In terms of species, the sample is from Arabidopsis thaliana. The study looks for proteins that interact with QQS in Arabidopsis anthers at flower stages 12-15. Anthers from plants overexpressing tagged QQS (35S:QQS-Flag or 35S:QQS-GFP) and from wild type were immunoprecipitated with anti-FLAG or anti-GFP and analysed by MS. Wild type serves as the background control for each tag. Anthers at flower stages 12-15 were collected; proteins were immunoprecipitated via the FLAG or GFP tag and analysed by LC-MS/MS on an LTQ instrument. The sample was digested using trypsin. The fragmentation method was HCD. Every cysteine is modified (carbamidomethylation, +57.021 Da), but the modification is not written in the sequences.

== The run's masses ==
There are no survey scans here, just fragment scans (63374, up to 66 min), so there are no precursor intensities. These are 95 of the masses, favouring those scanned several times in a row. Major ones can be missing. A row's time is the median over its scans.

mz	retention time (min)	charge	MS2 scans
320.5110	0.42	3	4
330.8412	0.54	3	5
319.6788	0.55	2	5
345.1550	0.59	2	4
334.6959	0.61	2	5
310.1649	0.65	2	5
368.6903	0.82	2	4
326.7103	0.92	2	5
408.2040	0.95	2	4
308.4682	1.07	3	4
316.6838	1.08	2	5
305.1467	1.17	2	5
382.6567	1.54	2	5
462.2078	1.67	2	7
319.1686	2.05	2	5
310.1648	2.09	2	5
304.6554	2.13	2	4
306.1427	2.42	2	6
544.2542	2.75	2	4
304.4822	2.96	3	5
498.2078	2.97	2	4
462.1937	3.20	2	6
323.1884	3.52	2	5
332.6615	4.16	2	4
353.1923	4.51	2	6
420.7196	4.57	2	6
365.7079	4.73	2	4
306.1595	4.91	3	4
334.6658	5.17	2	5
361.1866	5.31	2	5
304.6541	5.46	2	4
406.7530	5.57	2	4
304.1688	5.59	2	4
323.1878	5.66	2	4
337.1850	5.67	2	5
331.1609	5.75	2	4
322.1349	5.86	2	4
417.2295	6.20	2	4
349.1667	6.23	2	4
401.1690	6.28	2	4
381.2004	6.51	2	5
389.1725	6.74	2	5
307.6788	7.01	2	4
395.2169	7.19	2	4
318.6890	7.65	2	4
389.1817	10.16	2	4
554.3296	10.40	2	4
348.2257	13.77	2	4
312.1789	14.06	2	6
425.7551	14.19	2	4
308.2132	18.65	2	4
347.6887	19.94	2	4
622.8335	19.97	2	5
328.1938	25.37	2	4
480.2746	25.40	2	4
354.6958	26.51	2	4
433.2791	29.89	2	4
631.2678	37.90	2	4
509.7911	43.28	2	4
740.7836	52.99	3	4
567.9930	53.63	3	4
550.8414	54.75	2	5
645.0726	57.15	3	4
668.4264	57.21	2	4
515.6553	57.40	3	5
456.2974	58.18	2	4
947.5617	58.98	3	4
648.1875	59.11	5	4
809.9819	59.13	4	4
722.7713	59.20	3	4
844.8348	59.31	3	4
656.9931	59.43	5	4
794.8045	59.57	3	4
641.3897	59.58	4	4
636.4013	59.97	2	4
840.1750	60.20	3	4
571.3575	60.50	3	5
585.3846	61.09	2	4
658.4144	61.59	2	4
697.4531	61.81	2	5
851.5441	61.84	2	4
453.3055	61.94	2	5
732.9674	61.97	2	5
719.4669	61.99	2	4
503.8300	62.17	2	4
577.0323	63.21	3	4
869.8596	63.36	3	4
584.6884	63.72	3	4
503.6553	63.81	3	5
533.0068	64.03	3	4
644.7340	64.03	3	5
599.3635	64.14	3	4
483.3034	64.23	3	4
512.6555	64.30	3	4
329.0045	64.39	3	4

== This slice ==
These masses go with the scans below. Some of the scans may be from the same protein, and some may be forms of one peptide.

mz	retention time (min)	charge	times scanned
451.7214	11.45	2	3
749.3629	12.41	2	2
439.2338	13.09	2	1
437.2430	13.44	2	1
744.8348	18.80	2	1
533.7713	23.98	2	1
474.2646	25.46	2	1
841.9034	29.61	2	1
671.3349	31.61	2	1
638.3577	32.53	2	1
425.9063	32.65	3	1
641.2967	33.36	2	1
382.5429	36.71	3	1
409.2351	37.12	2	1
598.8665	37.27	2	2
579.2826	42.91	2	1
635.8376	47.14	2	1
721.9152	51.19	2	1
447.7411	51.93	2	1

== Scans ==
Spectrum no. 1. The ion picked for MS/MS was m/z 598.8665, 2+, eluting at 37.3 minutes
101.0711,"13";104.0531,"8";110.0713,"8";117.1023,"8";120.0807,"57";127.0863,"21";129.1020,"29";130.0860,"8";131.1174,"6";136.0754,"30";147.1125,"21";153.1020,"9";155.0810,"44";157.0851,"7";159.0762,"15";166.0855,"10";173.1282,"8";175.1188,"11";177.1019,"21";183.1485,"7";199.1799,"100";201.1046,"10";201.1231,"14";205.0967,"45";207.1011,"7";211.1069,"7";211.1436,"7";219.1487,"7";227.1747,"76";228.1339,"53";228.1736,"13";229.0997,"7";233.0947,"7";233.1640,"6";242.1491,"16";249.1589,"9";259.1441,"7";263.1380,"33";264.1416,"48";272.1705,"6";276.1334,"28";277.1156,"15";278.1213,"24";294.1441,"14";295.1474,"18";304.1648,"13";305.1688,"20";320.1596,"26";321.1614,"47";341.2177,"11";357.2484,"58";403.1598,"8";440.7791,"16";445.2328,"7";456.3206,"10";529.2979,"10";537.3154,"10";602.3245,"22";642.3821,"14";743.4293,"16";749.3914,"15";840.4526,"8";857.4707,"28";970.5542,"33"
Ranked matches:
- ILLNTGEVPIK [0.99]
Protein: Glycerol kinase (GLPK, Q9M8L4)
Peak assignments: 129.1020 is y1-H2O+ | 130.0860 is y1-NH3+ | 147.1125 is y1+ | 199.1799 is a2+ | 227.1747 is b2+ | 341.2177 is internal LLN | 357.2484 is y3+ | 456.3206 is y4+ | 642.3821 is y6+ | 743.4293 is y7+ | 857.4707 is y8+ | 970.5542 is y9+

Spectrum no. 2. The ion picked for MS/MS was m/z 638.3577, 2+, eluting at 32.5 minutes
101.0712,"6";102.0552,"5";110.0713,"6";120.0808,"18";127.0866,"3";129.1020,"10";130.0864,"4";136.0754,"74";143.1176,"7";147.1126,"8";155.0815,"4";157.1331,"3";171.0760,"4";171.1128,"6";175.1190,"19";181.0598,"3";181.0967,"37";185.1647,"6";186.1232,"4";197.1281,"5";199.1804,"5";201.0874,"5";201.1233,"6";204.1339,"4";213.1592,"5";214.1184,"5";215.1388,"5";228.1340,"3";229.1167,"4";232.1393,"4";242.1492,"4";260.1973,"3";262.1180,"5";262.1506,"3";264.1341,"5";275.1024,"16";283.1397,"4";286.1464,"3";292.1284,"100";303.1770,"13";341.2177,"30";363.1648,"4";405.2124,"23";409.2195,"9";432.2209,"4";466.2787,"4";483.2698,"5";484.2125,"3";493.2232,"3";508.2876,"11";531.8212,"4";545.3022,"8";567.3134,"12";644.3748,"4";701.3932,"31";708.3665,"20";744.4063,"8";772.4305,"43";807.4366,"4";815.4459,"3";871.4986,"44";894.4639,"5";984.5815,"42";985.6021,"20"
Ranked matches:
- YQIVAGVIEQR [0.99]
Protein: Protein RETICULATA-RELATED 4, chloroplastic (RER4, Q94CJ5)
Peak assignments: 101.0712 is imm(Q) | 102.0552 is imm(E) | 136.0754 is imm(Y) | 143.1176 is internal VA-CO | 171.1128 is internal VA | 175.1190 is y1+ | 185.1647 is internal IV-CO | 213.1592 is internal IV | 228.1340 is internal VAG | 242.1492 is internal QI | 264.1341 is a2+ | 275.1024 is b2-NH3+ | 292.1284 is b2+ | 303.1770 is y2+ | 341.2177 is internal QIV | 405.2124 is b3+ | 432.2209 is y3+ | 545.3022 is y4+ | 644.3748 is y5+ | 701.3932 is y6+ | 772.4305 is y7+ | 871.4986 is y8+ | 984.5815 is y9+

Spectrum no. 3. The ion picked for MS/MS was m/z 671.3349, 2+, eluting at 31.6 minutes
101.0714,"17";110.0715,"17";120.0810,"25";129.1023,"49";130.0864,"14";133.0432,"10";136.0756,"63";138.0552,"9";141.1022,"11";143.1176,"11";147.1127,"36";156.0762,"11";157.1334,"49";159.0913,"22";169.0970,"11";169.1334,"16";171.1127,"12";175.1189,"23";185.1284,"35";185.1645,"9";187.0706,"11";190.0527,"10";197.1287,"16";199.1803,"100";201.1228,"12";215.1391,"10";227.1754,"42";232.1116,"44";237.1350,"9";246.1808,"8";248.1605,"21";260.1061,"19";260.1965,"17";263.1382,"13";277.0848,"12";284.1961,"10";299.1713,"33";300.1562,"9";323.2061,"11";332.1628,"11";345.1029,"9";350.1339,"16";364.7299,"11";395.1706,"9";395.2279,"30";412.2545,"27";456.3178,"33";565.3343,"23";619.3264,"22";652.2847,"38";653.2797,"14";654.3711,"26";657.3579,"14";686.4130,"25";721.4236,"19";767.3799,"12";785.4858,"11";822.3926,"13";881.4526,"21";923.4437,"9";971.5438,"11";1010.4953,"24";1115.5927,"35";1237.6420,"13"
Ranked matches:
- LAM[Oxidation]ECGVGIFTK [0.90]
Protein: Protein RETICULATA-RELATED 4, chloroplastic (RER4, Q94CJ5)
Peak assignments: 120.0810 is imm(F) | 129.1023 is y1-H2O+ | 130.0864 is y1-NH3+ | 133.0432 is imm(C(cam)) | 147.1127 is y1+ | 157.1334 is a2+ | 185.1284 is b2+ | 248.1605 is y2+ | 332.1628 is b3+ | 395.2279 is y3+ | 565.3343 is y5+ | 721.4236 is y7+ | 881.4526 is y8+ | 1010.4953 is y9+

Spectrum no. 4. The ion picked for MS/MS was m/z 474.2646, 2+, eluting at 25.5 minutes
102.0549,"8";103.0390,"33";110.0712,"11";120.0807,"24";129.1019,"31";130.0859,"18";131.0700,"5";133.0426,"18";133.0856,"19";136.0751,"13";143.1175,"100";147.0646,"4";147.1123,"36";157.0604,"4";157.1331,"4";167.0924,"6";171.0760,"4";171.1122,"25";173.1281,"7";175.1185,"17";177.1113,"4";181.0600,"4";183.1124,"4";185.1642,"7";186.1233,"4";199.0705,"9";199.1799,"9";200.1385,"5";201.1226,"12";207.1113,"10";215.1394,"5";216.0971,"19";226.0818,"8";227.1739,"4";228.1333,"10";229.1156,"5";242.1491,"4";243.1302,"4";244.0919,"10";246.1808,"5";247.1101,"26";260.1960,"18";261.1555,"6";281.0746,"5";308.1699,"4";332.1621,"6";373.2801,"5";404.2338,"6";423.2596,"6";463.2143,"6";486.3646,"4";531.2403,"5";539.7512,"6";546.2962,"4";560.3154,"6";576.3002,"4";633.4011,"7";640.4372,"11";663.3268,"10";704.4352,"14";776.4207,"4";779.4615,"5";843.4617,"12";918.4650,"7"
Ranked matches:
- NEAM[Oxidation]LLLK [0.99]
Protein: Protein RETICULATA-RELATED 4, chloroplastic (RER4, Q94CJ5)
Peak assignments: 102.0549 is imm(E) | 129.1019 is y1-H2O+ | 130.0859 is y1-NH3+ | 147.1123 is y1+ | 216.0971 is a2+ | 226.0818 is b2-H2O+ | 244.0919 is b2+ | 260.1960 is y2+ | 373.2801 is y3+ | 486.3646 is y4+ | 633.4011 is y5+ | 640.4372 is y6-CH4SO+ | 704.4352 is y6+
Probably mixed in: AVGICGSDVHYLK (3+), giving 171.1122 is b2+ | 228.1333 is b3+ | 423.2596 is y3+ | 560.3154 is y4+ | 918.4650 is y8+

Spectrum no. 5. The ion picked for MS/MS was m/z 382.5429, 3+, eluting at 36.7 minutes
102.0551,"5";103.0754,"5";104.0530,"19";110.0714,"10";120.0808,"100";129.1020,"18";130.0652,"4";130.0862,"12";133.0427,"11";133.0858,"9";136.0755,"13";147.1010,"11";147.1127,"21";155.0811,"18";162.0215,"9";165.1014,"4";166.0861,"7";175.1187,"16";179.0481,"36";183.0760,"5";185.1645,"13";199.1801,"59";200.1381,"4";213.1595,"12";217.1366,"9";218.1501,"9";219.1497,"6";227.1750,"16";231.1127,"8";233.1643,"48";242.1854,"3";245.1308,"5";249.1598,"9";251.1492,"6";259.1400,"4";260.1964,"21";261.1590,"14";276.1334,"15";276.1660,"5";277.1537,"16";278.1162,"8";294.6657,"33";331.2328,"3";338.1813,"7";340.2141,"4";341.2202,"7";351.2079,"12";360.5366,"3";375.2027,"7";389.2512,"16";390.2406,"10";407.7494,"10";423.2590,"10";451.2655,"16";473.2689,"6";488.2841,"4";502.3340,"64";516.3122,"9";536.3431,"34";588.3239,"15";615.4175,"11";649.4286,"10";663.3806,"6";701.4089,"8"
Ranked matches:
- EAMLLHLYR [0.99]
Protein: Uncharacterized protein (Q9LHM0)
Peak assignments: 102.0551 is a1+ | 104.0530 is imm(M) | 110.0714 is imm(H) | 136.0755 is imm(Y) | 175.1187 is y1+ | 183.0760 is b2-H2O+ | 294.6657 is y4++ | 338.1813 is y2+ | 351.2079 is y5++ | 407.7494 is y6++ | 451.2655 is y3+ | 473.2689 is y7++ | 588.3239 is y4+ | 701.4089 is y5+

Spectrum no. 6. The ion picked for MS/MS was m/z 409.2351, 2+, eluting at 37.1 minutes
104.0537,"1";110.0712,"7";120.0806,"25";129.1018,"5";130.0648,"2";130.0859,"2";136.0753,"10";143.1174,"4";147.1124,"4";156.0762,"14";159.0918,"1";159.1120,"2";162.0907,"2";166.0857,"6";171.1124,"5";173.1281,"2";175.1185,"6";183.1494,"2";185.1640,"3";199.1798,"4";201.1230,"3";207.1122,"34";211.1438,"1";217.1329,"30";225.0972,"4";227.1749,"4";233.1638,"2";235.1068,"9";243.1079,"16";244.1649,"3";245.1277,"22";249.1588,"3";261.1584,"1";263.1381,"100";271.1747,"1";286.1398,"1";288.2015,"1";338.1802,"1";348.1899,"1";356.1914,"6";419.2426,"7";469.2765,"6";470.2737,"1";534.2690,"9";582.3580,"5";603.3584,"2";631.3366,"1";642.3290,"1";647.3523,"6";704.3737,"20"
Ranked matches:
- LGLDMLR [0.90]
Protein: Uncharacterized protein (Q9LHM0)
Peak assignments: 104.0537 is imm(M) | 143.1174 is a2+ | 171.1124 is b2+ | 175.1185 is y1+ | 271.1747 is y2-NH3+ | 288.2015 is y2+ | 419.2426 is y3+ | 534.2690 is y4+ | 647.3523 is y5+ | 704.3737 is y6+

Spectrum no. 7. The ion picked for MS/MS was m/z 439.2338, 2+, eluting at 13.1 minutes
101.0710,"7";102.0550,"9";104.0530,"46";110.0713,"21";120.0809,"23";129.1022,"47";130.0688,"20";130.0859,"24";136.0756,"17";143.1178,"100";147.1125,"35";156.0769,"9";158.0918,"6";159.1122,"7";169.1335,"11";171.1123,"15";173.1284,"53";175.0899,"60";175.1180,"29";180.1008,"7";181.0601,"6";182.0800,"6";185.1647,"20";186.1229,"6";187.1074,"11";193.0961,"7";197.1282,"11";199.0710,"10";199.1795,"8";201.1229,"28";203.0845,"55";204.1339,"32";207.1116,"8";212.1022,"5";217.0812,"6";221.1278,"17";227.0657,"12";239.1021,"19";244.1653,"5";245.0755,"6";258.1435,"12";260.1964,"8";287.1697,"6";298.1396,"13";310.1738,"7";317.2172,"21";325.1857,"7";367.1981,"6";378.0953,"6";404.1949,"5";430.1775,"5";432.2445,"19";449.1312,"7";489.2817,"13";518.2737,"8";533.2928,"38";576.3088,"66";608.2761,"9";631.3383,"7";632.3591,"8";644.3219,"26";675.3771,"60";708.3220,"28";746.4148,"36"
Ranked matches:
- MAVSSNLR [0.99]
Protein: Protein RETICULATA-RELATED 4, chloroplastic (RER4, Q94CJ5)
Peak assignments: 104.0530 is imm(M) | 158.0918 is y1-NH3+ | 175.0899 is a2+ | 175.1180 is y1+ | 203.0845 is b2+ | 258.1435 is internal AVS | 489.2817 is y4+ | 576.3088 is y5+ | 675.3771 is y6+ | 746.4148 is y7+

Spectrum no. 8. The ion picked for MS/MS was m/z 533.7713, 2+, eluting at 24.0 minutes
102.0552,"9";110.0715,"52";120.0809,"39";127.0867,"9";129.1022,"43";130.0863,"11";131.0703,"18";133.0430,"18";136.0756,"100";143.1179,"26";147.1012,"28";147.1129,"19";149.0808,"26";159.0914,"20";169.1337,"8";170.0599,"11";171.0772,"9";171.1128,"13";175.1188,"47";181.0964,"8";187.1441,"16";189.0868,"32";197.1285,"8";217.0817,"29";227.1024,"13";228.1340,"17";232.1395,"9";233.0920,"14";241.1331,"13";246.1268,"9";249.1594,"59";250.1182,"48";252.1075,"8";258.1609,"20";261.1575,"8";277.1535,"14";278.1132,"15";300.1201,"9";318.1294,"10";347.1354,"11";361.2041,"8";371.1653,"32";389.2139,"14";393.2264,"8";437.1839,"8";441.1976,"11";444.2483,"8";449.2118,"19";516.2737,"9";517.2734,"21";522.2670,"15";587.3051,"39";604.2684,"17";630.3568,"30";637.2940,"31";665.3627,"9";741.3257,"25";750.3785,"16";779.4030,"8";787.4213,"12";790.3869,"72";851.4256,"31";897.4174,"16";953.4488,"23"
Ranked matches:
- IYCLQVDR [0.99]
Protein: Uncharacterized protein (Q9LHM0)
Peak assignments: 133.0430 is imm(C(cam)) | 136.0756 is imm(Y) | 175.1188 is y1+ | 249.1594 is a2+ | 277.1535 is b2+ | 389.2139 is y3+ | 437.1839 is b3+ | 517.2734 is y4+ | 630.3568 is y5+ | 790.3869 is y6+ | 953.4488 is y7+

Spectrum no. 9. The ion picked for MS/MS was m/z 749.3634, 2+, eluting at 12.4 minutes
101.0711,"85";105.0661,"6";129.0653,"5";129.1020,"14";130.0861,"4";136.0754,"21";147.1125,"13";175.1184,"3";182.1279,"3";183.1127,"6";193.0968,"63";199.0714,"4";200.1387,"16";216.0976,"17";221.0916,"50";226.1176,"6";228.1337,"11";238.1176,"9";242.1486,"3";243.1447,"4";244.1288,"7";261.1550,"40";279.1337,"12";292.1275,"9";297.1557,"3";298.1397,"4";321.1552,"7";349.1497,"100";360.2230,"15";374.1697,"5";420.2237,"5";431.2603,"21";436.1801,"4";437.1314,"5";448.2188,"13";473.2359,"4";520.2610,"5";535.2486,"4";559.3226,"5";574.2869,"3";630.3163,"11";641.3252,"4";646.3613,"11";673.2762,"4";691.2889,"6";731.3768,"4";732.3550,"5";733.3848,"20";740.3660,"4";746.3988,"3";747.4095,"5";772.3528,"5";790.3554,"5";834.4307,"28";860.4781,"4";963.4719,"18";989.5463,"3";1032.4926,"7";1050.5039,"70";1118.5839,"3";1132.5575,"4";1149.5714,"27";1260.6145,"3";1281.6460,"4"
Ranked matches:
- GYQVSETSSQAVNK [0.99]
Protein: Uncharacterized protein (Q9LHM0)
Peak assignments: 101.0711 is imm(Q) | 129.1020 is y1-H2O+ | 130.0861 is y1-NH3+ | 136.0754 is imm(Y) | 147.1125 is y1+ | 193.0968 is a2+ | 200.1387 is internal QV-CO | 216.0976 is internal SQ | 221.0916 is b2+ | 228.1337 is internal QV | 243.1447 is y2-H2O+ | 244.1288 is y2-NH3+ | 261.1550 is y2+ | 292.1275 is internal YQ | 321.1552 is a3+ | 349.1497 is b3+ | 360.2230 is y3+ | 420.2237 is a4+ | 431.2603 is y4+ | 448.2188 is b4+ | 473.2359 is y9-H2O++ | 535.2486 is b5+ | 559.3226 is y5+ | 630.3163 is y12-H2O++ | 733.3848 is y7+ | 834.4307 is y8+ | 963.4719 is y9+ | 1032.4926 is y10-H2O+ | 1050.5039 is y10+ | 1149.5714 is y11+ | 1260.6145 is y12-NH3+

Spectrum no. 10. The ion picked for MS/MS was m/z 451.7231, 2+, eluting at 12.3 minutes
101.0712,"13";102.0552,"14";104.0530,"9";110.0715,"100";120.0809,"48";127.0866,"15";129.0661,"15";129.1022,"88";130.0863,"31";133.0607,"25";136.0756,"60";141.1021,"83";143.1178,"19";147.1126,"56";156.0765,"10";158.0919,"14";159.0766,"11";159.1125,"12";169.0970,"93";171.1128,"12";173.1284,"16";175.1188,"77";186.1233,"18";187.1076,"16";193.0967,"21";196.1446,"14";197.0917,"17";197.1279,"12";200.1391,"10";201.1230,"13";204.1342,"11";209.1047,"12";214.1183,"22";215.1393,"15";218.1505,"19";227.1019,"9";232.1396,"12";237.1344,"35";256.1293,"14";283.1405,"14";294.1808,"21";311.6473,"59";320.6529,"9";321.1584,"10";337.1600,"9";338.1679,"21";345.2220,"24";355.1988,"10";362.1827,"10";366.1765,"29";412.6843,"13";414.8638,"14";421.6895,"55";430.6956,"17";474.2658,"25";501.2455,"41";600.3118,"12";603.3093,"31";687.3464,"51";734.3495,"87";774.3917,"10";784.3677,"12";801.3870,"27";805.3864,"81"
Ranked matches:
- PAMEEGIR [0.99]
Protein: Glycerol kinase (GLPK, Q9M8L4)
Peak assignments: 102.0552 is imm(E) | 104.0530 is imm(M) | 141.1021 is a2+ | 158.0919 is y1-NH3+ | 169.0970 is b2+ | 175.1188 is y1+ | 345.2220 is y3+ | 474.2658 is y4+ | 603.3093 is y5+ | 734.3495 is y6+ | 805.3864 is y7+

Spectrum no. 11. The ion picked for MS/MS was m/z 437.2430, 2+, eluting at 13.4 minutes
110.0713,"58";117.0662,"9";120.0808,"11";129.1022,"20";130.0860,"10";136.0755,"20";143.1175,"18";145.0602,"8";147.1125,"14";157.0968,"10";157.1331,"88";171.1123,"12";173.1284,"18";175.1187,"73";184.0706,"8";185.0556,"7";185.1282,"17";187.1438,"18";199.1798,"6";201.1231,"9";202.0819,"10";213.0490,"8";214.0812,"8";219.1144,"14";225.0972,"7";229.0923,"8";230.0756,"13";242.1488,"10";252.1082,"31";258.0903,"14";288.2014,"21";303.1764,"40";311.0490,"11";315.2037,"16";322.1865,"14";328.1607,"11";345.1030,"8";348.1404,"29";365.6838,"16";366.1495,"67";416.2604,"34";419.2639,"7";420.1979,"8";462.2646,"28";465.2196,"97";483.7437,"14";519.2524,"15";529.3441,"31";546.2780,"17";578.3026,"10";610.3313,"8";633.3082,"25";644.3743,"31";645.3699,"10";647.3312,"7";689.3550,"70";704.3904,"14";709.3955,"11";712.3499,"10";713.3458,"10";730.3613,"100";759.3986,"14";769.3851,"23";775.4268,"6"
Ranked matches:
- AIGLTDQR [0.98]
Protein: Glycerol kinase (GLPK, Q9M8L4)
Peak assignments: 157.1331 is a2+ | 175.1187 is y1+ | 185.1282 is b2+ | 242.1488 is b3+ | 303.1764 is y2+ | 519.2524 is y4+ | 689.3550 is y6+
Probably mixed in: HNNVIPSSHFR (3+), giving 252.1082 is b2+ | 322.1865 is y2+ | 366.1495 is b3+ | 465.2196 is b4+ | 546.2780 is y4+ | 578.3026 is b5+ | 633.3082 is y5+ | 730.3613 is y6+

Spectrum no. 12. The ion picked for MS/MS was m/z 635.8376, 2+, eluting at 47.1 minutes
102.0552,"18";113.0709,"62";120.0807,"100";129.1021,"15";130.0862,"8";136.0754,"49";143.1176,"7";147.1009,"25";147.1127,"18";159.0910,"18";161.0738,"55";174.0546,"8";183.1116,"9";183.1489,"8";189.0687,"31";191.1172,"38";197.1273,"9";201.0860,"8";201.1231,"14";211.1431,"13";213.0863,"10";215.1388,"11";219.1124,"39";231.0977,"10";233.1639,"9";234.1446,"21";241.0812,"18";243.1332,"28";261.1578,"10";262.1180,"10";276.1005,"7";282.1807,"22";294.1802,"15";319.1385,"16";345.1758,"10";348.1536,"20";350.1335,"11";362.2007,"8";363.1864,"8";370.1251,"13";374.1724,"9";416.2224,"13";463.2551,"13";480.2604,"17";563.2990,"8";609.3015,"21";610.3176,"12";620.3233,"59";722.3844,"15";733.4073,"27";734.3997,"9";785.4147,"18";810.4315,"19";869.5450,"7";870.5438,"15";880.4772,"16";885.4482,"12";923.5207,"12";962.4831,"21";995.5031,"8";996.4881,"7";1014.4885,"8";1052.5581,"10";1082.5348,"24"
Ranked matches:
- FAELSLFTTNK [0.99]
Protein: Uncharacterized protein (Q9LHM0)
Peak assignments: 102.0552 is imm(E) | 120.0807 is imm(F) | 129.1021 is y1-H2O+ | 130.0862 is y1-NH3+ | 147.1127 is y1+ | 191.1172 is a2+ | 219.1124 is b2+ | 261.1578 is y2+ | 345.1758 is y3-NH3+ | 348.1536 is b3+ | 362.2007 is y3+ | 463.2551 is y4+ | 610.3176 is y5+ | 810.4315 is y7+ | 923.5207 is y8+ | 1052.5581 is y9+
Probably mixed in: GMSDFLGSLESK (2+), giving 189.0687 is b2+ | 234.1446 is y2+ | 276.1005 is b3+ | 363.1864 is y3+ | 563.2990 is y5+ | 620.3233 is y6+ | 733.4073 is y7+ | 880.4772 is y8+ | 995.5031 is y9+ | 1082.5348 is y10+

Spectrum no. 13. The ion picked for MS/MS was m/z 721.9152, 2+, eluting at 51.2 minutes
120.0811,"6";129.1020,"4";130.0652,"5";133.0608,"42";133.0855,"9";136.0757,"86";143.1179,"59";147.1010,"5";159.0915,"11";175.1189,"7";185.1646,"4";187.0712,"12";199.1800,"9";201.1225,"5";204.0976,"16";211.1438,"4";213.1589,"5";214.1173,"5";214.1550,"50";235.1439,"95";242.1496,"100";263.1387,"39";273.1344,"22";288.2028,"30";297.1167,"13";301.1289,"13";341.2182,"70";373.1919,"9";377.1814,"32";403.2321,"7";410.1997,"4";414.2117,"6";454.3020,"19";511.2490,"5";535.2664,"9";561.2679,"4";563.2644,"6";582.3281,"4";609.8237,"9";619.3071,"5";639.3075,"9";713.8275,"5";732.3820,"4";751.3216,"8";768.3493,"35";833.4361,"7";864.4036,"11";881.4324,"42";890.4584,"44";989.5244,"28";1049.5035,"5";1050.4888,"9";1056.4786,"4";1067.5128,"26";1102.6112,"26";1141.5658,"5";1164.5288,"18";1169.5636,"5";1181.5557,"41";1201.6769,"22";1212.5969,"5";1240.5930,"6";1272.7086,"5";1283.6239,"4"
Ranked matches: unknown

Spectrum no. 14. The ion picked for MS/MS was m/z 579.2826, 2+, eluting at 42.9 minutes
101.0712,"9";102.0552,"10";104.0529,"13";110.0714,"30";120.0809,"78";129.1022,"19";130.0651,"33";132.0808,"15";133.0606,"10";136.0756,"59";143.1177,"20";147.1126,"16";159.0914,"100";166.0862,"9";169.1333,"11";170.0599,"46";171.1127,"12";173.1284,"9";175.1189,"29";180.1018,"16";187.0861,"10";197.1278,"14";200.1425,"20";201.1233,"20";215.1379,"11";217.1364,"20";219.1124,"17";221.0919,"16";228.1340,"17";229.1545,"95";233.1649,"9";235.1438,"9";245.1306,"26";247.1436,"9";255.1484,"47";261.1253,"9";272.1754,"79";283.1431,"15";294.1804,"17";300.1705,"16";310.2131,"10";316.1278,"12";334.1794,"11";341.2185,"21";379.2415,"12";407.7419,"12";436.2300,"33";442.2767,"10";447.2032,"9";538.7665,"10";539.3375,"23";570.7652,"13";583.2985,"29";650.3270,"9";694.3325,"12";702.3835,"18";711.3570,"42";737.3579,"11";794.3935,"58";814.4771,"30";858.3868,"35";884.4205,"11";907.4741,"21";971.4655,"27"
Ranked matches:
- WLM[Oxidation]QFGGFR [0.99]
Protein: Protein RETICULATA-RELATED 4, chloroplastic (RER4, Q94CJ5)
Peak assignments: 101.0712 is imm(Q) | 104.0529 is imm(M) | 120.0809 is imm(F) | 159.0914 is imm(W) | 175.1189 is y1+ | 272.1754 is a2+ | 300.1705 is b2+ | 436.2300 is y4+ | 447.2032 is b3+ | 570.7652 is precursor-NH3++ | 583.2985 is y5+ | 694.3325 is y6-NH3+ | 711.3570 is y6+ | 794.3935 is y7-CH4SO+ | 858.3868 is y7+ | 907.4741 is y8-CH4SO+

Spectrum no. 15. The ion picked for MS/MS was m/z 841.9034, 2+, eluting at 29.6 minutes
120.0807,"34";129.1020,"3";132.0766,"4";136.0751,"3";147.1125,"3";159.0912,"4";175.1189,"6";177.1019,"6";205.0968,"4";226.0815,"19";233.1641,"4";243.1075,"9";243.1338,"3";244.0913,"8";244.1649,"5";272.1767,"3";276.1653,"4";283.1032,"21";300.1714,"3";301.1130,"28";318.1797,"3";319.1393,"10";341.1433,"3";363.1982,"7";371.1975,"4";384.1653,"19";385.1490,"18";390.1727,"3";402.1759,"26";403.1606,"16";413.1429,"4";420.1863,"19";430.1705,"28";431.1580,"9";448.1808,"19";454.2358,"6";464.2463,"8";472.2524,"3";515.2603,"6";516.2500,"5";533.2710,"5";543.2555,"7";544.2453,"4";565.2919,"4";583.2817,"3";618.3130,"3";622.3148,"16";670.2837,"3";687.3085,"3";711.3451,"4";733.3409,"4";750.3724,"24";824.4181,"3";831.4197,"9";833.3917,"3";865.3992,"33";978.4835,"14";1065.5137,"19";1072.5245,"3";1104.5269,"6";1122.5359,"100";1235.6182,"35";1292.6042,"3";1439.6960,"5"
Ranked matches:
- ENGFIGSIDQGTTSTR [0.99]
Protein: Glycerol kinase (GLPK, Q9M8L4)
Peak assignments: 120.0807 is imm(F) | 175.1189 is y1+ | 177.1019 is internal GF-CO | 205.0968 is internal GF | 226.0815 is b2-H2O+ | 244.0913 is b2+ | 276.1653 is y2+ | 283.1032 is b3-H2O+ | 301.1130 is b3+ | 318.1797 is internal GFI | 319.1393 is internal NGF | 363.1982 is y3+ | 420.1863 is a4+ | 430.1705 is b4-H2O+ | 431.1580 is b4-NH3+ | 448.1808 is b4+ | 464.2463 is y4+ | 543.2555 is b5-H2O+ | 565.2919 is y5+ | 618.3130 is y12++ | 622.3148 is y6+ | 687.3085 is b7-H2O+ | 733.3409 is y7-NH3+ | 750.3724 is y7+ | 833.3917 is precursor-NH3++ | 865.3992 is y8+ | 978.4835 is y9+ | 1065.5137 is y10+ | 1104.5269 is y11-H2O+ | 1122.5359 is y11+ | 1235.6182 is y12+ | 1439.6960 is y14+

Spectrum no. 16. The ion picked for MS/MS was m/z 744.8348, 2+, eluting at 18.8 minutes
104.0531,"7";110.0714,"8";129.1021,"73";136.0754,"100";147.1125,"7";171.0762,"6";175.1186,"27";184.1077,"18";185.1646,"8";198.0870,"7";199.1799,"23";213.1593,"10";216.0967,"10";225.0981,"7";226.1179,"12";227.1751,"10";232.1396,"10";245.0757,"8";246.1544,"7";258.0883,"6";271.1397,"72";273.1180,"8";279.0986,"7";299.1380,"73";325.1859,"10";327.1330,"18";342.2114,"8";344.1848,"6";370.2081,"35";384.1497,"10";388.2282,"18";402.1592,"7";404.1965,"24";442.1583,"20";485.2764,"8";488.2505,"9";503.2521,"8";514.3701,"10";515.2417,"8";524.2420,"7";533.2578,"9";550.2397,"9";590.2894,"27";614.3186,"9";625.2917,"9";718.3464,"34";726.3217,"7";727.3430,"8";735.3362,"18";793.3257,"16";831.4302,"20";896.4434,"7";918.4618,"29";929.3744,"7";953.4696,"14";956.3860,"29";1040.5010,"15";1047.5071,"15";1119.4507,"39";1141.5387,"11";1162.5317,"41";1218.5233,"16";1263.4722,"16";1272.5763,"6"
Ranked matches:
- YYDESLQSDAAAR [0.99]
Protein: ERAD-associated E3 ubiquitin-protein ligase component HRD3A (HRD3A, Q9LM25)
Peak assignments: 136.0754 is imm(Y) | 175.1186 is y1+ | 246.1544 is y2+ | 299.1380 is a2+ | 327.1330 is b2+ | 388.2282 is y4+ | 402.1592 is internal QSDA | 442.1583 is b3+ | 503.2521 is y5+ | 590.2894 is y6+ | 718.3464 is y7+ | 831.4302 is y8+ | 918.4618 is y9+ | 1047.5071 is y10+ | 1162.5317 is y11+

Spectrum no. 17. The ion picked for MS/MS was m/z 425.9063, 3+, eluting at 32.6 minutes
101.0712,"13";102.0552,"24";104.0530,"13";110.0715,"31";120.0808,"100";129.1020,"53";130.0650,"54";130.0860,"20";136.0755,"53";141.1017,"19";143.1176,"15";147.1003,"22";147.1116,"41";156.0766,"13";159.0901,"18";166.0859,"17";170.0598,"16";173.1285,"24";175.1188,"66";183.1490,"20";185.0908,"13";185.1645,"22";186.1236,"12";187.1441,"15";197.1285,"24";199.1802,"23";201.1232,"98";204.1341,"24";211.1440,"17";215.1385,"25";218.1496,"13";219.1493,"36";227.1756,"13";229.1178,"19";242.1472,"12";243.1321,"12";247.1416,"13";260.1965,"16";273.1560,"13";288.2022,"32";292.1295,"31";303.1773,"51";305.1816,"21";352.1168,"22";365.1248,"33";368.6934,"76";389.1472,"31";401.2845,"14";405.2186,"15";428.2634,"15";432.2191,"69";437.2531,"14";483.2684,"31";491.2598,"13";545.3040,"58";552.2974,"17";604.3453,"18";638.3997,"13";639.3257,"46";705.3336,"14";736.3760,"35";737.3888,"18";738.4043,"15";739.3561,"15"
Same neutral mass as scan 2, in a different charge state and at about the same time. The peaks in common include scan 2's b2+, y1+, y2+, y3+ and y4+.
Ranked matches:
- YQIVAGVIEQR [0.99]
Protein: Protein RETICULATA-RELATED 4, chloroplastic (RER4, Q94CJ5)
Peak assignments: 101.0712 is imm(Q) | 102.0552 is imm(E) | 136.0755 is imm(Y) | 175.1188 is y1+ | 273.1560 is y4++ | 292.1295 is b2+ | 303.1773 is y2+ | 432.2191 is y3+ | 545.3040 is y4+

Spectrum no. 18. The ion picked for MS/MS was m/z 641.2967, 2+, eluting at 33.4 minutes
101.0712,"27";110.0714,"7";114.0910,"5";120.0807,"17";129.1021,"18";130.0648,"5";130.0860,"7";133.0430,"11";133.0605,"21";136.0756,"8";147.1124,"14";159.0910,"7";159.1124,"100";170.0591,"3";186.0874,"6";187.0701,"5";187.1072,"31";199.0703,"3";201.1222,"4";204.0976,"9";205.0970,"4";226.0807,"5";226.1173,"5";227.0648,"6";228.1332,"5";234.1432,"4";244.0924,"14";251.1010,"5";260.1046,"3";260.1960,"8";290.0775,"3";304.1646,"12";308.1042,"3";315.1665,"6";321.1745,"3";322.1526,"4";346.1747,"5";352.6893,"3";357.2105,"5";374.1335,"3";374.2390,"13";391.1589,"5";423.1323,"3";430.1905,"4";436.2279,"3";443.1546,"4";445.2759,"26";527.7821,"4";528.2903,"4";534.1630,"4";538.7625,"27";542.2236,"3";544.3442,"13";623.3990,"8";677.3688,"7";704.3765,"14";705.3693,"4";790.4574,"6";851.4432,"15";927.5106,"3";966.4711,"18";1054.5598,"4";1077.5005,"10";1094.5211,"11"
Ranked matches:
- SDCEIQLFNR [0.90]
Protein: Uncharacterized protein (Q9LHM0)
Peak assignments: 101.0712 is imm(Q) | 120.0807 is imm(F) | 133.0430 is imm(C(cam)) | 436.2279 is y3+ | 677.3688 is y5+ | 790.4574 is y6+

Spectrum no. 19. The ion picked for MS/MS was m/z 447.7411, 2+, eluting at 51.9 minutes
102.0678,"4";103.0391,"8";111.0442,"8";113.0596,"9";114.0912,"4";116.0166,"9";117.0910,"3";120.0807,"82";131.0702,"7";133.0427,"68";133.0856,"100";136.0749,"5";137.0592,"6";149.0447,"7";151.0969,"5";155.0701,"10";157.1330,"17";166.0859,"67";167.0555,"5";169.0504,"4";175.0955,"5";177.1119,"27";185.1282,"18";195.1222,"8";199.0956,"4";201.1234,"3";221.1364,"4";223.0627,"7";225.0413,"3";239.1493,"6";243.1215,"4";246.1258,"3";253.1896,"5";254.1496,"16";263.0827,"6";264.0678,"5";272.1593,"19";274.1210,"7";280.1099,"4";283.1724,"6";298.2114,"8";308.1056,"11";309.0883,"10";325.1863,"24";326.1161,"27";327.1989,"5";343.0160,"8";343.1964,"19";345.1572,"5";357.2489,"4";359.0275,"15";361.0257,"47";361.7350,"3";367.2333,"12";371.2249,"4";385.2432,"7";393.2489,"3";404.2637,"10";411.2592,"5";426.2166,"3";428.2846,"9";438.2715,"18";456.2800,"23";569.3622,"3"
Ranked matches:
- LALSALCF [0.99]
Protein: Protein RETICULATA-RELATED 4, chloroplastic (RER4, Q94CJ5)
Peak assignments: 120.0807 is imm(F) | 133.0427 is imm(C(cam)) | 157.1330 is a2+ | 166.0859 is y1+ | 185.1282 is b2+ | 254.1496 is internal ALS-H2O | 272.1593 is internal ALS | 298.2114 is b3+ | 308.1056 is y2-H2O+ | 326.1161 is y2+ | 343.1964 is internal ALSA | 345.1572 is internal ALC | 357.2489 is a4+ | 367.2333 is b4-H2O+ | 385.2432 is b4+ | 428.2846 is a5+ | 438.2715 is b5-H2O+ | 456.2800 is b5+ | 569.3622 is b6+

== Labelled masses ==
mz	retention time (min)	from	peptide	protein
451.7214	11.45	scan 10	PAMEEGIR	GLPK
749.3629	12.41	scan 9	GYQVSETSSQAVNK	Uncharacterized protein (Q9LHM0)
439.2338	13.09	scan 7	MAVSSNLR	RER4
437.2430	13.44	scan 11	AIGLTDQR	GLPK
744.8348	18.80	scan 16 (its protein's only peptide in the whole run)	YYDESLQSDAAAR	HRD3A (rests on one peptide)
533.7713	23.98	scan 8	IYCLQVDR	Uncharacterized protein (Q9LHM0)
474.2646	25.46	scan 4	NEAM[Oxidation]LLLK	RER4
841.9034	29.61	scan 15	ENGFIGSIDQGTTSTR	GLPK
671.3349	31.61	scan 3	LAM[Oxidation]ECGVGIFTK	RER4
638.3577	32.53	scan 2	YQIVAGVIEQR	RER4
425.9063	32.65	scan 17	YQIVAGVIEQR	RER4
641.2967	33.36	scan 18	SDCEIQLFNR	Uncharacterized protein (Q9LHM0)
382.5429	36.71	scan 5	EAMLLHLYR	Uncharacterized protein (Q9LHM0)
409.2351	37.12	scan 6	LGLDMLR	Uncharacterized protein (Q9LHM0)
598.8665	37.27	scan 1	ILLNTGEVPIK	GLPK
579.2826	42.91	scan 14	WLM[Oxidation]QFGGFR	RER4
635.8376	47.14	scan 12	FAELSLFTTNK	Uncharacterized protein (Q9LHM0)
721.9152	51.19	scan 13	unknown	-
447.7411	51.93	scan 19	LALSALCF	RER4

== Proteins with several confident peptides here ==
- Scans 1, 10, 11 and 15: 4 peptides of Glycerol kinase (GLPK, Q9M8L4). These scans cover residues 4-19, 82-89, 280-290 and 493-500 of its 522 residues.
- Scans 2, 3, 4, 7, 14, 17 and 19: 6 peptides of Protein RETICULATA-RELATED 4, chloroplastic (RER4, Q94CJ5). These scans cover residues 103-110, 151-159, 172-183, 323-341 and 352-359 of its 386 residues.
- Scans 5, 6, 8, 9, 12 and 18: 6 peptides of Uncharacterized protein (Q9LHM0). These scans cover residues 148-157, 316-332, 393-406, 641-651 and 676-682 of its 769 residues.